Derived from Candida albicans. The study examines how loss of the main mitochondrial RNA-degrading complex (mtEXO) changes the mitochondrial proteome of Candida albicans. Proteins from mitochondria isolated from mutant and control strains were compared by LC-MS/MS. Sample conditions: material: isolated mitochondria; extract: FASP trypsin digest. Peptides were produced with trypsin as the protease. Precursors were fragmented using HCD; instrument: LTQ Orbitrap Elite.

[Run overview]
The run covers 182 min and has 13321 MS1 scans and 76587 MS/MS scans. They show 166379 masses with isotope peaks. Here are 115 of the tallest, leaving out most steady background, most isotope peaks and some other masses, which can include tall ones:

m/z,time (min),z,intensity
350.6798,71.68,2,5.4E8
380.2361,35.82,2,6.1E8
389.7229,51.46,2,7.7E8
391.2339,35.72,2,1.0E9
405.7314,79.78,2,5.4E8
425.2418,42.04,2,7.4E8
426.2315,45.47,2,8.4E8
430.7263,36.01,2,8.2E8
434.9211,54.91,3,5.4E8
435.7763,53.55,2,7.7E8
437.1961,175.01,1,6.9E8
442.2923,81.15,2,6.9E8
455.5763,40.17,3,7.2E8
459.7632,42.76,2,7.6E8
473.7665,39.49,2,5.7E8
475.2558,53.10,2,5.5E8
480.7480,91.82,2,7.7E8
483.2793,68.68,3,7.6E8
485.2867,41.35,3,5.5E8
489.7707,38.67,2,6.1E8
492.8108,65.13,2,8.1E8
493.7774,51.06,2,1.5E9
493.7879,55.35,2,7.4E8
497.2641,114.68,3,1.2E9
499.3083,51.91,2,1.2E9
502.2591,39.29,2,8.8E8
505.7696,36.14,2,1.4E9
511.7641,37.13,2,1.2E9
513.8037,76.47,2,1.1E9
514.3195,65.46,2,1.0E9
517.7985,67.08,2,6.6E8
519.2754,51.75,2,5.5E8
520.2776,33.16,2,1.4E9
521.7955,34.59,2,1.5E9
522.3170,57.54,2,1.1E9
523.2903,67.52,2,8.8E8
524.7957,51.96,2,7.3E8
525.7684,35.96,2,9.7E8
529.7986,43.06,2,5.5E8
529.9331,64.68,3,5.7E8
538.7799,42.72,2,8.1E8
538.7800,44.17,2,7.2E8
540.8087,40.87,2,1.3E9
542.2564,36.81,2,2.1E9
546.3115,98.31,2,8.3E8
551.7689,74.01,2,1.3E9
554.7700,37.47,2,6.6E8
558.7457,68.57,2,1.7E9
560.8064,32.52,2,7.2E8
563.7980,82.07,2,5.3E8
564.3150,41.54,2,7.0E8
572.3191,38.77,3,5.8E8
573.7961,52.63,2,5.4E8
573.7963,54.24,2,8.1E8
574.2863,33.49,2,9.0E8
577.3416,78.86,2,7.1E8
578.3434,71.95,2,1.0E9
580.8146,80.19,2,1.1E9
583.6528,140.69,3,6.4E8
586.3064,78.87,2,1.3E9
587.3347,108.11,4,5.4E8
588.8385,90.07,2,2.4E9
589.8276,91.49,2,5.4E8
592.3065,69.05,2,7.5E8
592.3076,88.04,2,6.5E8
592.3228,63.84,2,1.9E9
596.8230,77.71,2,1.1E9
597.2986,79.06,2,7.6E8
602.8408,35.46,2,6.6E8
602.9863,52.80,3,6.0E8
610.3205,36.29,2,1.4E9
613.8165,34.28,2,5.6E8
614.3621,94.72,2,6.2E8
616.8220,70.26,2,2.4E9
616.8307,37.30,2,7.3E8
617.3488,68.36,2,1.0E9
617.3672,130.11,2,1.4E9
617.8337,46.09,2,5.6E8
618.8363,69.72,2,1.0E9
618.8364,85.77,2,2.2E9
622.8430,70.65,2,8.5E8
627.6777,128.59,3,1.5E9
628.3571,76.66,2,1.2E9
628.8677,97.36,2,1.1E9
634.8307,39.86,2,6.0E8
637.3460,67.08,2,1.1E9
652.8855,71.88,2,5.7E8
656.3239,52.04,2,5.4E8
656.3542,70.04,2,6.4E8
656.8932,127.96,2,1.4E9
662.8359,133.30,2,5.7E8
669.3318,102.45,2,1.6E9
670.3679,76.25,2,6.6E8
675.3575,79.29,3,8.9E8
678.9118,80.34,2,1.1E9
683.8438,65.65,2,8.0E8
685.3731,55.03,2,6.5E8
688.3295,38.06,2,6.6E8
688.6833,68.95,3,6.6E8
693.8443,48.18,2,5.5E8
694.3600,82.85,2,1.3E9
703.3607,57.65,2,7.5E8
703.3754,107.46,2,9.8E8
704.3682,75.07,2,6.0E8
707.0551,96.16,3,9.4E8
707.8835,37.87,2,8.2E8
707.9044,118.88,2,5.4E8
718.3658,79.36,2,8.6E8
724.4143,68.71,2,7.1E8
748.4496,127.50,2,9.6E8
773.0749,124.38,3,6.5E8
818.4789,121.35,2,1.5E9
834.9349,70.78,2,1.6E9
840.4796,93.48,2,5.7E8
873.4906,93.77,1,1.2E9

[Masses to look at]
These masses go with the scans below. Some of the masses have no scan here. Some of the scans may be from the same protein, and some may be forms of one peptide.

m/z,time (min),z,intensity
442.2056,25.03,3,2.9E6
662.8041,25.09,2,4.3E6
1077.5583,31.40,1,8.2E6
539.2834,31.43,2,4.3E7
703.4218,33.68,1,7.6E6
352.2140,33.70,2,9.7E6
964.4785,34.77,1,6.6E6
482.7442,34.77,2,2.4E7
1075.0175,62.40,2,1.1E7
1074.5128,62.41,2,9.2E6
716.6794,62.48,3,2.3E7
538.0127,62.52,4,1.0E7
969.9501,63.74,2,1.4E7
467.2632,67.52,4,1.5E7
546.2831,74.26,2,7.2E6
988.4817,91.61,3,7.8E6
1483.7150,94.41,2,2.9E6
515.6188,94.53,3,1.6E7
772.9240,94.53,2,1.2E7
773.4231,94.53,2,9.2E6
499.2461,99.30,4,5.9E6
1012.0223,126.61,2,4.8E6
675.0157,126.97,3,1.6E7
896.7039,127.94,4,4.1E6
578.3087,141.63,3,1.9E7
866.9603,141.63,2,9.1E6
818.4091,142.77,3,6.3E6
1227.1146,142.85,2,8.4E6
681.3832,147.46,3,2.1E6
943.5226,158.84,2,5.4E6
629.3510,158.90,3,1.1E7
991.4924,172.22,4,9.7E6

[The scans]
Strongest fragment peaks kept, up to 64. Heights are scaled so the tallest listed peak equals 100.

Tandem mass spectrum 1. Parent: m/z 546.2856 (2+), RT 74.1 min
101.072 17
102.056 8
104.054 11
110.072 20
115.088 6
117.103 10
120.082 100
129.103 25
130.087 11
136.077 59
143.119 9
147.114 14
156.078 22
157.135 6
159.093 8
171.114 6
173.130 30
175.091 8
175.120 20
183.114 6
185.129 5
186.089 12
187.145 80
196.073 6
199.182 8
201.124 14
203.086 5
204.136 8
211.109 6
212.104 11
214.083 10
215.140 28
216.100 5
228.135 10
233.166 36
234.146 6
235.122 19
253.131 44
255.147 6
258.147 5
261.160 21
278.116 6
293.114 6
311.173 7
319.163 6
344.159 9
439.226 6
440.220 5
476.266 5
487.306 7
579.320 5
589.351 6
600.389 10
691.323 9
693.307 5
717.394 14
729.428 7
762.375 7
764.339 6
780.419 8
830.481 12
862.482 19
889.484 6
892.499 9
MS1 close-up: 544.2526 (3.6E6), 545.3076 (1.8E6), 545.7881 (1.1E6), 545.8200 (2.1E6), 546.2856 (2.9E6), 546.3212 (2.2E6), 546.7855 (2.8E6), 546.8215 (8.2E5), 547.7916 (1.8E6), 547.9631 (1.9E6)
Putative peptide: TLLAYNYPH, probability 75%
Fragment annotation:
110.072,imm. H
136.077,imm. Y
156.078,y1
187.145,a2
215.140,b2
235.122,y2-18
253.131,y2
693.307,y5
764.339,y6

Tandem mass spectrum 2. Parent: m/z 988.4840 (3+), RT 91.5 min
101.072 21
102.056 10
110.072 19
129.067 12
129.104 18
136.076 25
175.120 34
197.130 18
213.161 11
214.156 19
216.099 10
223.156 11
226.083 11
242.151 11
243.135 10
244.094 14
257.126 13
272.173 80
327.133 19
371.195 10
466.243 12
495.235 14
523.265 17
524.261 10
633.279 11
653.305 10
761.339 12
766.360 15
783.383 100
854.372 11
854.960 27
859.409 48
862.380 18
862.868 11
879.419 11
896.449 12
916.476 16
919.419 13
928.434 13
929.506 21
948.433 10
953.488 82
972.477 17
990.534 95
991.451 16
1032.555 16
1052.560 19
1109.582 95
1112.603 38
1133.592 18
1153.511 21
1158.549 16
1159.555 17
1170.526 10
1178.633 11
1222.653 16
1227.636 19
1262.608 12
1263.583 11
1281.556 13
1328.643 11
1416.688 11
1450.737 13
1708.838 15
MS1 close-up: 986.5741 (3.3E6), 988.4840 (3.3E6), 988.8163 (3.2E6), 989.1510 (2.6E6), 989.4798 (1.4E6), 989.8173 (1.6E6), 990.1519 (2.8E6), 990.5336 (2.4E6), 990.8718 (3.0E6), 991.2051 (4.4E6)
Putative peptide: QQQQHQTQYQTNGGNIGVGLPYGFGSR, probability 99%
Fragment annotation:
101.072,a1
110.072,imm. H
136.076,imm. Y
175.120,y1
216.099,internal-TN
257.126,b2
466.243,y4
495.235,b4-18
523.265,y5
633.279,b5-17
761.339,b6-17
766.360,y7-17
783.383,y7
862.380,b7-17
862.868,b15-17^2+
879.419,b7
919.419,b16-17^2+
953.488,y9
1052.560,y10
1109.582,y11
1153.511,b9-17
1170.526,b9
1222.653,y12
1281.556,b10-17
1450.737,y15

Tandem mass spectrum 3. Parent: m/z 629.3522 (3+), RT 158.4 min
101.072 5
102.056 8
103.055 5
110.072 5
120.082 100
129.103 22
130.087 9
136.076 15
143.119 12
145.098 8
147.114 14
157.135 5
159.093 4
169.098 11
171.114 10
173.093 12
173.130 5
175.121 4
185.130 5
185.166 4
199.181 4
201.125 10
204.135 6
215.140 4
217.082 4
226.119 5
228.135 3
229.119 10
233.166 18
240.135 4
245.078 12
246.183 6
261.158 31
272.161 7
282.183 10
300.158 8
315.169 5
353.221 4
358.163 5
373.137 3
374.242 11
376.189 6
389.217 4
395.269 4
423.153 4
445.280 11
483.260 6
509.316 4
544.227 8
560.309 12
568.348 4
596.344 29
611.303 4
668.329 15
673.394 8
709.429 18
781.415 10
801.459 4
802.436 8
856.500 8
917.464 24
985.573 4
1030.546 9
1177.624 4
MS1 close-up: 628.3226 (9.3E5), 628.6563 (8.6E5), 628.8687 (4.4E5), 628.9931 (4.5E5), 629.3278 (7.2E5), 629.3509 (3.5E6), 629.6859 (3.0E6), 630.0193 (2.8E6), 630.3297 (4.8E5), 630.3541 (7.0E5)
Putative peptide: DKAPAIIFIDELDAIGGK, probability 99%
Fragment annotation:
102.056,imm. E
120.082,imm. F
129.103,y1-18
130.087,y1-17
143.119,internal-IG-28
147.114,y1
157.135,internal-AI-28
169.098,internal-AP
171.114,internal-IG
185.130,internal-AI
201.125,internal-ID-28
204.135,y2
217.082,internal-DE-28
226.119,b2-18
228.135,internal-IGG
229.119,internal-ID
240.135,internal-APA
245.078,internal-DE
261.158,y3
282.183,internal-PAI
300.158,internal-LDA
315.169,b3
353.221,internal-APAI
358.163,internal-IDE
374.242,y4
376.189,internal-FID
395.269,internal-PAII
445.280,y5
483.260,b5
560.309,y6
568.348,a6
596.344,b6
673.394,y7
709.429,b7
802.436,y8
856.500,b8
917.464,y9
1030.546,y10
1177.624,y11

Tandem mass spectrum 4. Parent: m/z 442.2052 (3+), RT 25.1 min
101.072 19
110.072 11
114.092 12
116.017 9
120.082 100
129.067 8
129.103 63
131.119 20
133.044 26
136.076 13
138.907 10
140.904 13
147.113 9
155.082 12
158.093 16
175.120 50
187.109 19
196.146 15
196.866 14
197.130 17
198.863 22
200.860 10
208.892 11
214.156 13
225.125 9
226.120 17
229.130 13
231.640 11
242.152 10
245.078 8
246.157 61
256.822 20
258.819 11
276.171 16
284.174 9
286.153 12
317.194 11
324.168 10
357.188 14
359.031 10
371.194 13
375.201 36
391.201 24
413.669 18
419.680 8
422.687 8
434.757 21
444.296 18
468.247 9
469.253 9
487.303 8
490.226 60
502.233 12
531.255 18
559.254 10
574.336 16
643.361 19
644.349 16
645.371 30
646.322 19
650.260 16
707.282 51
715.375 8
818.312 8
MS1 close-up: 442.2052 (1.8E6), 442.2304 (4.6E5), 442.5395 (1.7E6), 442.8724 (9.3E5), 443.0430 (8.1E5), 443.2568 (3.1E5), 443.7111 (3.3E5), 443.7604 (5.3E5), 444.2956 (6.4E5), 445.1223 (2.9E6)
Putative peptide: FKDVQGC(cam)DEAR, probability 98%
Fragment annotation:
101.072,imm. Q
120.082,imm. F
133.044,imm. C(cam)
158.093,y1-17
175.120,y1
229.130,y2-17
246.157,y2
276.171,b2
357.188,y3-18
375.201,y3
391.201,b3
490.226,y4
650.260,y5
707.282,y6
818.312,y7-17

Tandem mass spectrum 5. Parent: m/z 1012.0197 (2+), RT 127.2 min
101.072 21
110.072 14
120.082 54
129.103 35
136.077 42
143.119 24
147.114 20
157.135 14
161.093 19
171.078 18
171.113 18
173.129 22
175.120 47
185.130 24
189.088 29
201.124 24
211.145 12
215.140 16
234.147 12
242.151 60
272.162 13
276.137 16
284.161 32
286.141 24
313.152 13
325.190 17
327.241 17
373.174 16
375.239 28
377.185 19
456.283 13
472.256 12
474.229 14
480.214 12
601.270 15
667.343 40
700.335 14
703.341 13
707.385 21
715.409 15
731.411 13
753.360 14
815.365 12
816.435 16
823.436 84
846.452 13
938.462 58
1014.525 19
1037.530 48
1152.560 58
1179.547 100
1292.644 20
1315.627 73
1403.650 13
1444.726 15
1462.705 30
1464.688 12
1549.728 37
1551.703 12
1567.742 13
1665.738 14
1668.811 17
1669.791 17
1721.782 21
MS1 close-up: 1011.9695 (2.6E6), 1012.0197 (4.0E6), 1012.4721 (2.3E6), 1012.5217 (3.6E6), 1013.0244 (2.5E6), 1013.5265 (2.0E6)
Putative peptide: ALGITFQLPEMDKVDMSK, probability 99%
Fragment annotation:
101.072,imm. Q
120.082,imm. F
129.103,y1-18
147.114,y1
157.135,a2
185.130,b2
234.147,y2
242.151,b3
272.162,internal-GIT
377.185,internal-TFQ
456.283,b5
480.214,y4
601.270,internal-PEMDK
700.335,internal-PEMDKV
707.385,y6
731.411,b7
1179.547,y10
1292.644,y11
1403.650,y12-17
1549.728,y13-18
1567.742,y13
1668.811,y14

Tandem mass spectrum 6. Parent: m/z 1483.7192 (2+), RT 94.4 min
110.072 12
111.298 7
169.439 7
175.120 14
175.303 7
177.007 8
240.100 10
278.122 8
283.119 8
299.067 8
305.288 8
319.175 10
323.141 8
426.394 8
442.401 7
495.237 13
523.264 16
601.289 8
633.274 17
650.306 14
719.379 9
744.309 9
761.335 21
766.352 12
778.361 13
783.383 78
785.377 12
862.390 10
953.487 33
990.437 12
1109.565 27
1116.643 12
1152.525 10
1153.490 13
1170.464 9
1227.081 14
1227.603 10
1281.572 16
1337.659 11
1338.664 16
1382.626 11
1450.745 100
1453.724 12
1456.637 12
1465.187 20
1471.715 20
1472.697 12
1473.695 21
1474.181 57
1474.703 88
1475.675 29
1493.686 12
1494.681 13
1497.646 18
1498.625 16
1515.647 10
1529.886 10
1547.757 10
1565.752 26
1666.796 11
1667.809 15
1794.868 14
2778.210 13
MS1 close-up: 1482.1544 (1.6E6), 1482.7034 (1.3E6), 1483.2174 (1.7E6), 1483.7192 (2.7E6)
Putative peptide: QQQQHQTQYQTN(deam)GGNIGVGLPYGFGSR at M+2, probability 90%
Fragment annotation:
110.072,imm. H
175.120,y1
240.100,b2-17
319.175,y3
495.237,b4-18
523.264,y5
633.274,b5-17
650.306,b5
761.335,b6-17
766.352,y7-17
778.361,b6
783.383,y7
862.390,b7-17
953.487,y9
990.437,b8-17
1109.565,y11
1152.525,b9-18
1153.490,b9-17
1281.572,b10-17
1382.626,b11-17
1450.745,y15
1473.695,p-18^2+
1474.181,p-17^2+
1497.646,b12-17
1547.757,y16-18
1565.752,y16
1666.796,y17
1667.809,y17 isotope
1794.868,y18

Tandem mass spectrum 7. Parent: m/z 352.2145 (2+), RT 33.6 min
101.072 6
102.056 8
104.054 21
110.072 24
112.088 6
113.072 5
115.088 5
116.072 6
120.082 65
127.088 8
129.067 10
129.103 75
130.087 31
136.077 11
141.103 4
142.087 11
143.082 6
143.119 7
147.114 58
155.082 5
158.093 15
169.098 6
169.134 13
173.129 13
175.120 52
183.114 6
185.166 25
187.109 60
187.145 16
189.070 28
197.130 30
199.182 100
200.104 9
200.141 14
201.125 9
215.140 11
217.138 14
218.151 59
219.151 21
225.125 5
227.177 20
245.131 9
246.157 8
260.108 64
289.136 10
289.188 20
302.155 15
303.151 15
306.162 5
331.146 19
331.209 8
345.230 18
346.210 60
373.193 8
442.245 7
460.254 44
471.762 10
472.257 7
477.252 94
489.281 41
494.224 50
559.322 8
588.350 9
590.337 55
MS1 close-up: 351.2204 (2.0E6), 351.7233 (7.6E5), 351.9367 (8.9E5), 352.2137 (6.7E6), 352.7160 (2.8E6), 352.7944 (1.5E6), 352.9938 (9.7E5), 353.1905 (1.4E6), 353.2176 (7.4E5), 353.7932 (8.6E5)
Putative peptide: ILMGAAK, probability 99%
Fragment annotation:
104.054,imm. M
129.103,y1-18
130.087,y1-17
147.114,y1
199.182,a2
200.104,internal-GAA
200.141,y2-18
201.125,y2-17
218.151,y2
227.177,b2
260.108,internal-MGA
289.188,y3
302.155,internal-LMG
331.146,internal-MGAA
346.210,y4
373.193,internal-LMGA
477.252,y5
590.337,y6

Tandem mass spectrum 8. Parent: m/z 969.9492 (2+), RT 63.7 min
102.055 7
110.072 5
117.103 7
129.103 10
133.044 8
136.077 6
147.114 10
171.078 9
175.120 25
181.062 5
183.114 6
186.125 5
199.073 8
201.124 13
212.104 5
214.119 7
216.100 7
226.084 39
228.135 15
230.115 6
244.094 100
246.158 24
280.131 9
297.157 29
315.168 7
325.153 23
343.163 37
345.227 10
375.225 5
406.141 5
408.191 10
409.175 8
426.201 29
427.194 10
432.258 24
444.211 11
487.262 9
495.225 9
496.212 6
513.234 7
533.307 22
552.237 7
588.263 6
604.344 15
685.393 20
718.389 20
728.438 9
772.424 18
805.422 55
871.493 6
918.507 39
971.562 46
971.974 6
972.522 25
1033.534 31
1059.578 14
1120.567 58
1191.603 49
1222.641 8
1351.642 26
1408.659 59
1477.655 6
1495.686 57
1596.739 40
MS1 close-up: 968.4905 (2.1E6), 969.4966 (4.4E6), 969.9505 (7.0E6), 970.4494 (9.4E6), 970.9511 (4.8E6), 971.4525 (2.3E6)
Putative peptide: ENVTSGC(cam)ASDLSNATSVAR, probability 99%
Fragment annotation:
102.055,a1
133.044,imm. C(cam)
175.120,y1
183.114,internal-VT-18
186.125,internal-NV-28
201.124,internal-VT
214.119,internal-NV
216.100,a2
226.084,b2-18
244.094,b2
246.158,y2
315.168,a3
325.153,b3-18
343.163,b3
345.227,y3
406.141,internal-TSGC(cam)
426.201,b4-18
432.258,y4
444.211,b4
513.234,b5-18
533.307,y5
588.263,b6
604.344,y6
718.389,y7
805.422,y8
918.507,y9
1033.534,y10
1120.567,y11
1191.603,y12
1351.642,y13
1408.659,y14
1495.686,y15
1596.739,y16
Probably mixed in: VQTGTTQYSTVSPNVEVK (2+, m/z 969.50): y1 147.114, b2 228.135, y3 375.225, y6 685.393, y7 772.424, y8 871.493, y10 1059.578, y11 1222.641

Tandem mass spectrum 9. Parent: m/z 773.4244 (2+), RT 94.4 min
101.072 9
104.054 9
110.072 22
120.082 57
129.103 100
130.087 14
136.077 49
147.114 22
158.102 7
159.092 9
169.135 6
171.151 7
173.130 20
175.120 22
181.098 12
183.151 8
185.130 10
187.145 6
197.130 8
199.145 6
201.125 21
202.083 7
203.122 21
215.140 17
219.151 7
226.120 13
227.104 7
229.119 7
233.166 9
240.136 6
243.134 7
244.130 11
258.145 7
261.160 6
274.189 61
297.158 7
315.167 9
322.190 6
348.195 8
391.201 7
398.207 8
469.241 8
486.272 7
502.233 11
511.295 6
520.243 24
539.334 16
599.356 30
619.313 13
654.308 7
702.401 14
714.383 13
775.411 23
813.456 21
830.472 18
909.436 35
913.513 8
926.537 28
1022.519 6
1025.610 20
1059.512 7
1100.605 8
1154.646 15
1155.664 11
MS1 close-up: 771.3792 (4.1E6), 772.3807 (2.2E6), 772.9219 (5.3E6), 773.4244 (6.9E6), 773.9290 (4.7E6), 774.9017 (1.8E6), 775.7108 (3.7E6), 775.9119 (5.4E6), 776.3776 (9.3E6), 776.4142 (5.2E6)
Putative peptide: FDKEVIVDLPDVR at M+1, probability 99%
Fragment annotation:
120.082,imm. F
175.120,y1
274.189,y2
391.201,b3
469.241,y4-17
486.272,y4
502.233,b4-18
520.243,b4
599.356,y5
619.313,b5
714.383,y6
813.456,y7
926.537,y8
1025.610,y9
1154.646,y10

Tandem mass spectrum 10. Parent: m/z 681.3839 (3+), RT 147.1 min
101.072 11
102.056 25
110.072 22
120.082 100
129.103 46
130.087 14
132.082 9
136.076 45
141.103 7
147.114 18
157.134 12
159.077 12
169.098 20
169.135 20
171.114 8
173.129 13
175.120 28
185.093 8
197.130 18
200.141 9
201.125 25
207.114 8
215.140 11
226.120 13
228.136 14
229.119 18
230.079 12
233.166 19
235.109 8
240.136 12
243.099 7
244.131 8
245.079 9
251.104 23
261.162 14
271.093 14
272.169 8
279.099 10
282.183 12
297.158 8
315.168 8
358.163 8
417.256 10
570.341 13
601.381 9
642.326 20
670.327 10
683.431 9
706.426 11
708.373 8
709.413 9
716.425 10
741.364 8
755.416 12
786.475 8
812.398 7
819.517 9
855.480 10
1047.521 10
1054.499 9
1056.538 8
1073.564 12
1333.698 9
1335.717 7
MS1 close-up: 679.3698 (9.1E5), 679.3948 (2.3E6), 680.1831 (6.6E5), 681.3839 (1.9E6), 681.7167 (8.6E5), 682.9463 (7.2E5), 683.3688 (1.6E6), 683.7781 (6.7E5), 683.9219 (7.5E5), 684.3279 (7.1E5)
Relative to scan 3, the neutral mass is about 156.10 Da heavier. The peaks in common include that scan's b3. Moved by the same mass: scan 3's y3 to 417.256 (y4 here), y5 to 601.381 (y6 here), y9 to 1073.564 (y10 here), y11 to 1333.698 (y12 here).
Putative peptide: DKAPAIIFIDELDAIGGKR, probability 90%
Fragment annotation:
102.056,imm. E
120.082,imm. F
175.120,y1
226.120,b2-18
228.136,internal-IGG
240.136,internal-APA
244.131,b2
282.183,internal-PAI
297.158,b3-18
315.168,b3
358.163,internal-IDE
417.256,y4
601.381,y6
855.480,y16-18^2+
1056.538,y10-17
1073.564,y10
1333.698,y12

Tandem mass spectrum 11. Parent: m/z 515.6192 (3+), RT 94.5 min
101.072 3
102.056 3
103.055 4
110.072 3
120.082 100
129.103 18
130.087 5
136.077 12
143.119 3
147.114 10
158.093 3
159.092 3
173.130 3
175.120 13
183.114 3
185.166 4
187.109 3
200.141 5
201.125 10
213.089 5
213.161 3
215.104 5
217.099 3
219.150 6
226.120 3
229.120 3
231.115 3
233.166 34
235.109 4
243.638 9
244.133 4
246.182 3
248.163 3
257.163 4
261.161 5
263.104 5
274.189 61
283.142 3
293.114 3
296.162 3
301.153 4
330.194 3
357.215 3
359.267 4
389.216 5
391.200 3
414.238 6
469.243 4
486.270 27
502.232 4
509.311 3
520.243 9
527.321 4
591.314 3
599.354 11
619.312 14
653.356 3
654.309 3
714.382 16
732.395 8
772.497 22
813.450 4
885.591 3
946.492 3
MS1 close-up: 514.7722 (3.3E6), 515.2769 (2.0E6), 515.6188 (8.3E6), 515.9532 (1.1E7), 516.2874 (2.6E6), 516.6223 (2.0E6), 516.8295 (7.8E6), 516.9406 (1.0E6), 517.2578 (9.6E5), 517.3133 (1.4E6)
Putative peptide: FDKEVIVDLPDVR, probability 99%
Fragment annotation:
102.056,imm. E
120.082,imm. F
158.093,y1-17
175.120,y1
185.166,internal-VI-28
187.109,internal-VD-28
201.125,internal-EV-28
213.089,internal-PD
213.161,internal-VI
215.104,internal-VD
229.120,internal-EV
235.109,a2
243.638,y4^2+
257.163,y2-17
263.104,b2
274.189,y2
301.153,b5-18^2+
357.215,internal-KEV
389.216,y3
391.200,b3
469.243,y4-17
486.270,y4
502.232,b4-18
520.243,b4
591.314,a5
599.354,y5
619.312,b5
714.382,y6
732.395,b6
813.450,y7
946.492,b8

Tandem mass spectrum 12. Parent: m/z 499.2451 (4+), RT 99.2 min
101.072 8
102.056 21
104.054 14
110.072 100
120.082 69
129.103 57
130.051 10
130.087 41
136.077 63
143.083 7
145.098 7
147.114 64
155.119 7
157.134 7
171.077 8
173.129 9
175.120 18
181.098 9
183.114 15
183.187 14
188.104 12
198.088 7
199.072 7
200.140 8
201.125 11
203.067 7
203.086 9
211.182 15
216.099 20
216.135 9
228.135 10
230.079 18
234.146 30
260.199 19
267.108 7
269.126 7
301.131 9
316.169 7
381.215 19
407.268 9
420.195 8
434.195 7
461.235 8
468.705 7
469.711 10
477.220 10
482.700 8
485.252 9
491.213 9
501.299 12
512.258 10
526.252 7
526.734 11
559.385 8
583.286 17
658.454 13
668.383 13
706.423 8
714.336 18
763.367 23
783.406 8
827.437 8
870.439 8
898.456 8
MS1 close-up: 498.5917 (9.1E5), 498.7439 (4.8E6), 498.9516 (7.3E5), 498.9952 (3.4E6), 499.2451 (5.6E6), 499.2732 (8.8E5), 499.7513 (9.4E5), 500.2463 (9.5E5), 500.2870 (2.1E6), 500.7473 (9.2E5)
Putative peptide: INTAYHEAGHAIMAMFSK at M+2, probability 98%
Fragment annotation:
102.056,imm. E
104.054,imm. M
110.072,imm. H
120.082,imm. F
129.103,y1-18
130.087,y1-17
136.077,imm. Y
147.114,y1
188.104,internal-NT-28
198.088,internal-NT-18
200.140,a2
203.086,internal-MA
216.099,internal-NT
216.135,y2-18
228.135,b2
234.146,y2
267.108,internal-HE
301.131,internal-YH
316.169,internal-AIM
381.215,y3
512.258,y4
714.336,y6
898.456,y8

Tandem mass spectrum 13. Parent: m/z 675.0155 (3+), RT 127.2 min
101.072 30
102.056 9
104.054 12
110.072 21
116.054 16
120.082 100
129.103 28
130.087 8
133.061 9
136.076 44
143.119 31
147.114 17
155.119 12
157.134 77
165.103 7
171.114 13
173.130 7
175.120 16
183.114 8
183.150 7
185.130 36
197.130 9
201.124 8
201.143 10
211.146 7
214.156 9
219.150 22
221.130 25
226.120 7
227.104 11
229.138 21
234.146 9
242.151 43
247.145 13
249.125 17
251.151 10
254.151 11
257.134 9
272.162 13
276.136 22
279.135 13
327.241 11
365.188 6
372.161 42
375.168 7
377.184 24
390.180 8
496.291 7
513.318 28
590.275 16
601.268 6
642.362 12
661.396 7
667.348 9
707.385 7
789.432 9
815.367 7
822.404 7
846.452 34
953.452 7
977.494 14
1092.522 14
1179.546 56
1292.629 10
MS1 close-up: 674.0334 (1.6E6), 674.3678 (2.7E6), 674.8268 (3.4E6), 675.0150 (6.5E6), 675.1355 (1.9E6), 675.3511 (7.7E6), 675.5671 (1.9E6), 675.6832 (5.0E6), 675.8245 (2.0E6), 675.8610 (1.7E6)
The same neutral mass as scan 5, at another charge and at about the same time. Shared peaks include scan 5's b2, b3, y1, y2, y6, y10 and y11.
Putative peptide: ALGITFQLPEMDKVDMSK, probability 99%
Fragment annotation:
101.072,imm. Q
102.056,imm. E
104.054,imm. M
120.082,imm. F
129.103,y1-18
130.087,y1-17
147.114,y1
157.134,a2
185.130,b2
214.156,a3
234.146,y2
242.151,b3
254.151,internal-GIT-18
272.162,internal-GIT
365.188,y3
377.184,internal-TFQ
590.275,y10^2+
601.268,internal-PEMDK
707.385,y6
822.404,y7
953.452,y8
1179.546,y10
1292.629,y11

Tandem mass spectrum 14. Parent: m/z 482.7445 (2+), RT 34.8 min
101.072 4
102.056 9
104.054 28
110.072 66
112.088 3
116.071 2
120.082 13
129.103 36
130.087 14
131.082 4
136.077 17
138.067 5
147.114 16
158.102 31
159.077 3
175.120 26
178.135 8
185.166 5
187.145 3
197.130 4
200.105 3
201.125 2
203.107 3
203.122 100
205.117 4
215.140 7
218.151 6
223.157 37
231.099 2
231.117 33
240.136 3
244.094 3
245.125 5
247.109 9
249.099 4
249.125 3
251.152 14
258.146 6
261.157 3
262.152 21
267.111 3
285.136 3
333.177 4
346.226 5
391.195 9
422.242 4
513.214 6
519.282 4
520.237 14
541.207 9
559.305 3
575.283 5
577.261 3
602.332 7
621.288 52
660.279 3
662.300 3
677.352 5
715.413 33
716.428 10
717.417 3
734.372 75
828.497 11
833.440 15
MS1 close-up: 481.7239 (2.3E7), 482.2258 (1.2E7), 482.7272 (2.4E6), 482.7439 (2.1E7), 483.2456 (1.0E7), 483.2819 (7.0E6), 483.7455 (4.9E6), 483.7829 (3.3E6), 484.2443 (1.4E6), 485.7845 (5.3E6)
Putative peptide: MVITEESR, probability 99%
Fragment annotation:
102.056,imm. E
104.054,imm. M
112.088,imm. R-17
175.120,y1
187.145,internal-IT-28
197.130,internal-IT-18
203.122,a2
215.140,internal-IT
231.099,internal-TE
231.117,b2
245.125,y2-17
262.152,y2
391.195,y3
520.237,y4
621.288,y5
734.372,y6
833.440,y7

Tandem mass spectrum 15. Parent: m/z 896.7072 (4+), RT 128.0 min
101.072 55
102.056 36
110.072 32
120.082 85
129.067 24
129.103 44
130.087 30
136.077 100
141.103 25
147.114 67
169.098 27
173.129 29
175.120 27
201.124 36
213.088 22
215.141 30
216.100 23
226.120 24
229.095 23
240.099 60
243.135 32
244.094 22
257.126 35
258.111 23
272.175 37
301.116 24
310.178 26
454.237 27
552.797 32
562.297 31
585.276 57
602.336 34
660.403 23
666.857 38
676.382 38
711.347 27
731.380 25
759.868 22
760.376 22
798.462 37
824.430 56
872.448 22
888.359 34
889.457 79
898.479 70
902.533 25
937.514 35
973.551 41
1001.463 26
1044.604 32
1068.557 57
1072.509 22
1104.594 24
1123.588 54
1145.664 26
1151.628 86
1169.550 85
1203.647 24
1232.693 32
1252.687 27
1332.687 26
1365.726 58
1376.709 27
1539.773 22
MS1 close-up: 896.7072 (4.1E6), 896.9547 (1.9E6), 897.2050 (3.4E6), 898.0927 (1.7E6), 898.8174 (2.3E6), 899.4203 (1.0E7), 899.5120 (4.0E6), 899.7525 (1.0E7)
Putative peptide: ASHSTINLLQQQEQIANNELNNPQAQLEFYK, probability 60%
Fragment annotation:
101.072,imm. Q
102.056,imm. E
110.072,imm. H
120.082,imm. F
129.103,y1-18
130.087,y1-17
136.077,imm. Y
147.114,y1
310.178,y2
562.297,y9^2+
711.347,b7
824.430,b8
898.479,y7
937.514,b9
1123.588,y9

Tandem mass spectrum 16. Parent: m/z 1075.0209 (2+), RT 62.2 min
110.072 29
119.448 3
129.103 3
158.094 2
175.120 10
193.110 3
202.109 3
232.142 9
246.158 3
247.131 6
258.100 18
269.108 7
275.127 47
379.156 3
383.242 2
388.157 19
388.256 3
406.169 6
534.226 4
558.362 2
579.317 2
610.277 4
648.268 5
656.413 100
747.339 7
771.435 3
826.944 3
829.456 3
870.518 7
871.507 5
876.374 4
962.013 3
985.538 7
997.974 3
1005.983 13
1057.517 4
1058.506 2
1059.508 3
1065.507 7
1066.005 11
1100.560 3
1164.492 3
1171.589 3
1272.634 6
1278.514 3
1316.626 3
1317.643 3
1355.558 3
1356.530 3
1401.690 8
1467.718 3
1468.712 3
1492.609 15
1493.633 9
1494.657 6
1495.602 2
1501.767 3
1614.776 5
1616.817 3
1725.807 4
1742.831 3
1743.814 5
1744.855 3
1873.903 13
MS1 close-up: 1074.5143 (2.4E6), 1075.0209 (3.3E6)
Putative peptide: HHMQNVETADDVDPSIIAR at M+1, probability 99%
Fragment annotation:
110.072,imm. H
158.094,y1-17
175.120,y1
246.158,y2
247.131,a2
269.108,internal-HM
275.127,b2
388.157,b3-18
406.169,b3
534.226,b4
648.268,b5
656.413,y6
747.339,b6
771.435,y7
870.518,y8
876.374,b7
985.538,y9
1005.983,y18^2+
1065.507,p-18^2+
1066.005,p-17^2+
1100.560,y10
1171.589,y11
1272.634,y12
1278.514,b11
1401.690,y13
1492.609,b13
1614.776,y15
1725.807,y16-17
1742.831,y16
1873.903,y17

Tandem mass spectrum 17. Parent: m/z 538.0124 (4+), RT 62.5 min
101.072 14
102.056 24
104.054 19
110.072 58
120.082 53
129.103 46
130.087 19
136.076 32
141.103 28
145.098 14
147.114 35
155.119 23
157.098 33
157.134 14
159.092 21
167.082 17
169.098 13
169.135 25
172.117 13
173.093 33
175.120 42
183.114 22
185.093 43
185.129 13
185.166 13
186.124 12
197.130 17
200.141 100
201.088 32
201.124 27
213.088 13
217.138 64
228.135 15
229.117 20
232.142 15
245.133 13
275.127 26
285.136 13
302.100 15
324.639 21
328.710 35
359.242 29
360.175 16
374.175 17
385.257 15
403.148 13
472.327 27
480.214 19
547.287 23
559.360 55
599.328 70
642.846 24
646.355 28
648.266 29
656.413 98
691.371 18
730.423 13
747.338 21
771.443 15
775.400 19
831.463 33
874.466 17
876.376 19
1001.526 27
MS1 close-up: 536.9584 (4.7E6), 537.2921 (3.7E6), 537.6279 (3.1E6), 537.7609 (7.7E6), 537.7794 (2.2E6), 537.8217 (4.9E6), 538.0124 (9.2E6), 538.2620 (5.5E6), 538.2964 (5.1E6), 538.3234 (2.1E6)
Putative peptide: HHMQNVETADDVDPSIIAR at M+1, probability 99%
Fragment annotation:
101.072,imm. Q
102.056,imm. E
104.054,imm. M
110.072,imm. H
175.120,y1
275.127,b2
302.100,internal-ADD
324.639,b5^2+
328.710,y6^2+
359.242,y3
374.175,b6^2+
403.148,internal-TADD
472.327,y4
480.214,b8-18^2+
559.360,y5
648.266,b5
656.413,y6
747.338,b6
771.443,y7
876.376,b7

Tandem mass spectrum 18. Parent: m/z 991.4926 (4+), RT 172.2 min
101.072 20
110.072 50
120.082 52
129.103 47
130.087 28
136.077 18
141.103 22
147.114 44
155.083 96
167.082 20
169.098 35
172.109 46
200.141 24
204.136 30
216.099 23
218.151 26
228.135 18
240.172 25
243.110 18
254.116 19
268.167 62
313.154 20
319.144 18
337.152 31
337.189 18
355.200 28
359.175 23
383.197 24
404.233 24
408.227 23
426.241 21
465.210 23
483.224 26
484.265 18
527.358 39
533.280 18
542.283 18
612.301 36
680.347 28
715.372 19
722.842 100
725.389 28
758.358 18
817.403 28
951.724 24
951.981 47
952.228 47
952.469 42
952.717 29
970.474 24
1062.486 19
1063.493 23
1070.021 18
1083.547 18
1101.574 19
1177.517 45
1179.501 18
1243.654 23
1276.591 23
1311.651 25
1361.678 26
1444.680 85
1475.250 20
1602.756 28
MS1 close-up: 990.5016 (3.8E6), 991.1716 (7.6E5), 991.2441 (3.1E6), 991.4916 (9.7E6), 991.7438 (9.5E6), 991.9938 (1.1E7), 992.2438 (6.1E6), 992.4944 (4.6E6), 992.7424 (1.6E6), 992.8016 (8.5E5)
Putative peptide: GTPGLSGAELMNLVNQAAVHASQLSAPAVDMNHFEWAK at M+1, probability 60%; alternatively GTPGLSGAELMN(deam)LVNQAAVHASQLSAPAVDMNHFEWAK, probability 15%; alternatively GTPGLSGAELMNLVN(deam)QAAVHASQLSAPAVDMNHFEWAK, probability 10%
Fragment annotation (top candidate):
101.072,imm. Q
110.072,imm. H
120.082,imm. F
129.103,y1-18
130.087,y1-17
147.114,y1
200.141,y2-18
216.099,internal-SGA
218.151,y2
228.135,a3
268.167,internal-PGL
313.154,b4
355.200,internal-PGLS
359.175,internal-LMN
383.197,internal-PAVD
404.233,y3
408.227,b5-18
426.241,b5
533.280,y4
680.347,y5
722.842,y12^2+
758.358,y13^2+
817.403,y6
951.724,y36^4+
951.981,y36^4+ isotope
952.228,y36^4+ 2nd isotope
1062.486,y8
1063.493,y8 isotope
1070.021,y19^2+
1177.517,y9
1276.591,y10
1311.651,y24^2+
1444.680,y12
1602.756,y14

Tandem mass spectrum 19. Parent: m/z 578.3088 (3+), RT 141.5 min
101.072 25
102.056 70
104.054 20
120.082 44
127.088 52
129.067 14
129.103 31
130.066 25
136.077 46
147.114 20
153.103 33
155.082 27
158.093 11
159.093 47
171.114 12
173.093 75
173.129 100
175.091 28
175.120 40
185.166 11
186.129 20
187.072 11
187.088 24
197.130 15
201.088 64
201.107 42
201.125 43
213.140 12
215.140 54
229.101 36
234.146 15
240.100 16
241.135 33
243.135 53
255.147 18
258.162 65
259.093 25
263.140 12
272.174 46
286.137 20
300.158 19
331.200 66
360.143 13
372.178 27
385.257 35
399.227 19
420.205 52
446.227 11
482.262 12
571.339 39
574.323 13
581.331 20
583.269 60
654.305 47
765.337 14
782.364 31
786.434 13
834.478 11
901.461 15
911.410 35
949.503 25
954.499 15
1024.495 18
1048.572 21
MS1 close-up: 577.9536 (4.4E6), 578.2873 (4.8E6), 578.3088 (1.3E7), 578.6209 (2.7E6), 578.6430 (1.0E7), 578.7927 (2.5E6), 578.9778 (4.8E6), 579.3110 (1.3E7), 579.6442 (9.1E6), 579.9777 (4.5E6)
Putative peptide: AELEEIVDFLKDPSK, probability 99%
Fragment annotation:
102.056,imm. E
120.082,imm. F
129.103,y1-18
147.114,y1
173.093,a2
201.088,b2
234.146,y2
331.200,y3
446.227,y4
574.323,y5
581.331,y10^2+
834.478,y7
949.503,y8
1048.572,y9

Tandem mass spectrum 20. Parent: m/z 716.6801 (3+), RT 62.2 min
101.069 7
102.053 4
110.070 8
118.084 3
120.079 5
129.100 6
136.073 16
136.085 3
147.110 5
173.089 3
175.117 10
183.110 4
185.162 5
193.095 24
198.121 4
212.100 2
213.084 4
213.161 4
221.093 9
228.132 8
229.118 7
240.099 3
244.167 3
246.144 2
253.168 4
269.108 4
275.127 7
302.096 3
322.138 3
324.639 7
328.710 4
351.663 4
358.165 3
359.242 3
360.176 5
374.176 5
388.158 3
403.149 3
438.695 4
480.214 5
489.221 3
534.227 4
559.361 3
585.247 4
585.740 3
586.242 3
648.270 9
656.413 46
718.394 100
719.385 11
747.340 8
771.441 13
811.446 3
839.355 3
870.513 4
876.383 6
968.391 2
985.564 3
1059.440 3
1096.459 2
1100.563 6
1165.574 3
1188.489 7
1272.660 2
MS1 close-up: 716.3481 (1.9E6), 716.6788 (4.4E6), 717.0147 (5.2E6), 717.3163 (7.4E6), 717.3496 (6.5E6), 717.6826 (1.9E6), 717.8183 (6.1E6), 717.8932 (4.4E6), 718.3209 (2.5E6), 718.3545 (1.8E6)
Putative peptide: HHMQNVETADDVDPSIIAR, probability 99%
Fragment annotation:
110.070,imm. H
275.127,b2
324.639,b5^2+
328.710,y6^2+
359.242,y3
374.176,b6^2+
388.158,b3-18
403.149,internal-TADD
438.695,b7^2+
480.214,b8-18^2+
489.221,b8^2+
534.227,b4
559.361,y5
648.270,b5
656.413,y6
747.340,b6
771.441,y7
870.513,y8
876.383,b7
1100.563,y10
1272.660,y12

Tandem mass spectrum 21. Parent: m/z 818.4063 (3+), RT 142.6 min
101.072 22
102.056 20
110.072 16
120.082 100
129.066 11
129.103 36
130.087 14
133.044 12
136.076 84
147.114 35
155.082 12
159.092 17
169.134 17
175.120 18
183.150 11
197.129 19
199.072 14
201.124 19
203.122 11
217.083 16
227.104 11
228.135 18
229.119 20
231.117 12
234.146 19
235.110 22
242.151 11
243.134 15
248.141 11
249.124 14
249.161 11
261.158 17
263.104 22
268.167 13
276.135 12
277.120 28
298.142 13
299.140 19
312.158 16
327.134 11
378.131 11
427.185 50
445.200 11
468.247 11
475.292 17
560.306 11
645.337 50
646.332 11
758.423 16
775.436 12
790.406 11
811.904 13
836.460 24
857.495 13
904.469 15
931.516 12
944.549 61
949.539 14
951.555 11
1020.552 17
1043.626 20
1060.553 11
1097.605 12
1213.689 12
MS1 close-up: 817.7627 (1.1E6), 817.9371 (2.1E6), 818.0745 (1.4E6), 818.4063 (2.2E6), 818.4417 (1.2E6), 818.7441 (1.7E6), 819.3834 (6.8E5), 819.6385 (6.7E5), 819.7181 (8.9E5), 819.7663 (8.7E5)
Putative peptide: FETPGIASSPEC(cam)VQ(deam)LYIDALNK, probability 55%; alternatively FETPGIASSPEC(cam)VQLYIDALNK at M+1, probability 20%
Fragment annotation (top candidate):
102.056,imm. E
120.082,imm. F
129.103,y1-18
130.087,y1-17
133.044,imm. C(cam)
136.076,imm. Y
147.114,y1
242.151,internal-GIA
249.124,a2
261.158,y2
268.167,internal-PGI
277.120,b2
560.306,y5
836.460,y7
949.539,y8

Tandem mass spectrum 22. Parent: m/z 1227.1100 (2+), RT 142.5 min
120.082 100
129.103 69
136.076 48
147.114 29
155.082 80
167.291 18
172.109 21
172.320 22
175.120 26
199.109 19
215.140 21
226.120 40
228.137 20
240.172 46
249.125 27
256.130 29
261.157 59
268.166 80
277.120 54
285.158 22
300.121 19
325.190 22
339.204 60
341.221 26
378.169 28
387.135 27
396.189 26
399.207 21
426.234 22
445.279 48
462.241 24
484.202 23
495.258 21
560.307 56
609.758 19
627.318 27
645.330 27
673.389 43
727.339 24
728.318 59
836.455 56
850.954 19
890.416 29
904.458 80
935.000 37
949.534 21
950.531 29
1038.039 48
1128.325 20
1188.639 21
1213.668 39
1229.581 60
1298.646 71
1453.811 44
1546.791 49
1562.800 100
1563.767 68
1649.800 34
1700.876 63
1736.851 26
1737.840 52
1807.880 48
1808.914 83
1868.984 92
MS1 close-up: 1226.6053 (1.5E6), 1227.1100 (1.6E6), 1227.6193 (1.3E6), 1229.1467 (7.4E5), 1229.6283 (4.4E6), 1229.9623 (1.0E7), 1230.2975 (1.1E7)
Putative peptide: FETPGIASSPEC(cam)VQLYIDALNK at M+1, probability 99%
Fragment annotation:
120.082,imm. F
129.103,y1-18
136.076,imm. Y
147.114,y1
249.125,a2
256.130,internal-TPG
261.157,y2
268.166,internal-PGI
277.120,b2
339.204,internal-PGIA
341.221,internal-VQL
378.169,b3
387.135,internal-PEC(cam)
426.234,internal-PGIAS
445.279,y4
560.307,y5
627.318,b6-18
645.330,b6
673.389,y6
836.455,y7
890.416,b9
904.458,y16^2+
949.534,y8
950.531,y8 isotope
1038.039,y19^2+
1562.800,y13
1649.800,y14
1736.851,y15
1807.880,y16

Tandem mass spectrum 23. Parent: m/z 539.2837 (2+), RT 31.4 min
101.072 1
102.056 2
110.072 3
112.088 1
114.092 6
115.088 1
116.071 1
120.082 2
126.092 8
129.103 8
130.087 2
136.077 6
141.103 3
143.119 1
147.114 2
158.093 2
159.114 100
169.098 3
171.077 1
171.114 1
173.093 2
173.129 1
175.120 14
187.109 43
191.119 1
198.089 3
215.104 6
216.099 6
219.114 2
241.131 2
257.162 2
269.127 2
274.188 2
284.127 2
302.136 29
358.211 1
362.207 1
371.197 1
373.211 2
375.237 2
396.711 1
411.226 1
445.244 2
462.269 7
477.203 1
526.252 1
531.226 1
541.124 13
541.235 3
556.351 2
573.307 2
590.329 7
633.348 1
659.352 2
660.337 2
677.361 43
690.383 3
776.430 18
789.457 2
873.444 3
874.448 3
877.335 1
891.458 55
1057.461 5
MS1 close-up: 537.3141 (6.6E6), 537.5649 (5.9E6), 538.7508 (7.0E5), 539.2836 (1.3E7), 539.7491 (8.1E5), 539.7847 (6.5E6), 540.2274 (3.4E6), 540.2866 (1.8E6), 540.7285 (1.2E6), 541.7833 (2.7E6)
Putative peptide: SVDVSQSTVR, probability 99%
Fragment annotation:
101.072,imm. Q
112.088,imm. R-17
158.093,y1-17
159.114,a2
169.098,b2-18
175.120,y1
187.109,b2
198.089,internal-SQ-18
215.104,internal-VD
216.099,internal-SQ
257.162,y2-17
274.188,y2
284.127,b3-18
302.136,b3
358.211,y3-17
375.237,y3
445.244,y4-17
462.269,y4
573.307,y5-17
590.329,y5
659.352,y6-18
660.337,y6-17
677.361,y6
776.430,y7
873.444,y8-18
874.448,y8-18 isotope
891.458,y8

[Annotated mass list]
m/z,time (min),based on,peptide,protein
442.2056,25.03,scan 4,FKDVQGC(cam)DEAR,YME1
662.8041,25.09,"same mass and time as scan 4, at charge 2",FKDVQGC(cam)DEAR,YME1
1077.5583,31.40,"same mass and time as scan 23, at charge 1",SVDVSQSTVR,YME1
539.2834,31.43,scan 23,SVDVSQSTVR,YME1
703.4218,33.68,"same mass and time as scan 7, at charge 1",ILMGAAK,YME1
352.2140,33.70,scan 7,ILMGAAK,YME1
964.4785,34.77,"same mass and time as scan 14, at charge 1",MVITEESR,YME1
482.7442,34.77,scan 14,MVITEESR,YME1
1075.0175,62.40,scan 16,HHMQNVETADDVDPSIIAR at M+1,YME1
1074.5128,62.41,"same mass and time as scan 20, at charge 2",HHMQNVETADDVDPSIIAR,YME1
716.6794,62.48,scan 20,HHMQNVETADDVDPSIIAR,YME1
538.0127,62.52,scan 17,HHMQNVETADDVDPSIIAR at M+1,YME1
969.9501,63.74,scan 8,ENVTSGC(cam)ASDLSNATSVAR,YME1
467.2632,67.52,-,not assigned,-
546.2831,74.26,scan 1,TLLAYNYPH (uncertain),"YME1, if the peptide is right"
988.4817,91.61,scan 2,QQQQHQTQYQTNGGNIGVGLPYGFGSR,YME1
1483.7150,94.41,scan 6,QQQQHQTQYQTN(deam)GGNIGVGLPYGFGSR at M+2,YME1
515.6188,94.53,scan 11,FDKEVIVDLPDVR,YME1
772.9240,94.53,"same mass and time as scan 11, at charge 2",FDKEVIVDLPDVR,YME1
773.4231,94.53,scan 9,FDKEVIVDLPDVR at M+1,YME1
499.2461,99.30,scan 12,INTAYHEAGHAIMAMFSK at M+2,YME1
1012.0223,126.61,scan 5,ALGITFQLPEMDKVDMSK,YME1
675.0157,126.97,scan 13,ALGITFQLPEMDKVDMSK,YME1
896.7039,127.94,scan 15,ASHSTINLLQQQEQIANNELNNPQAQLEFYK (uncertain),"YME1, if the peptide is right"
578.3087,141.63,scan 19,AELEEIVDFLKDPSK,YME1
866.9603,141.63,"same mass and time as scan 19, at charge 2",AELEEIVDFLKDPSK,YME1
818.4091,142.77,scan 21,FETPGIASSPEC(cam)VQ(deam)LYIDALNK (uncertain),"YME1, if the peptide is right"
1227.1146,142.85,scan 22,FETPGIASSPEC(cam)VQLYIDALNK at M+1,YME1
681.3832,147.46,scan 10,DKAPAIIFIDELDAIGGKR,YME1
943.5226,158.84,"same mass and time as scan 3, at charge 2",DKAPAIIFIDELDAIGGK,YME1
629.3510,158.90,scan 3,DKAPAIIFIDELDAIGGK,YME1
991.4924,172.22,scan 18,GTPGLSGAELMNLVNQAAVHASQLSAPAVDMNHFEWAK at M+1 (uncertain),YME1

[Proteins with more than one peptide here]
- Scans 2, 3, 4, 5, 6, 7, 8, 9, 10, 11, 12, 13, 14, 16, 17, 18, 19, 20, 22 and 23: 15 peptides of I-AAA protease (YME1, A0A1D8PME0). These scans cover residues 98-119, 132-158, 214-249, 315-333, 383-395, 403-459, 462-468, 471-496, 512-529 and 553-571 of its 687 residues. Scans 1, 15 and 21 may belong here too.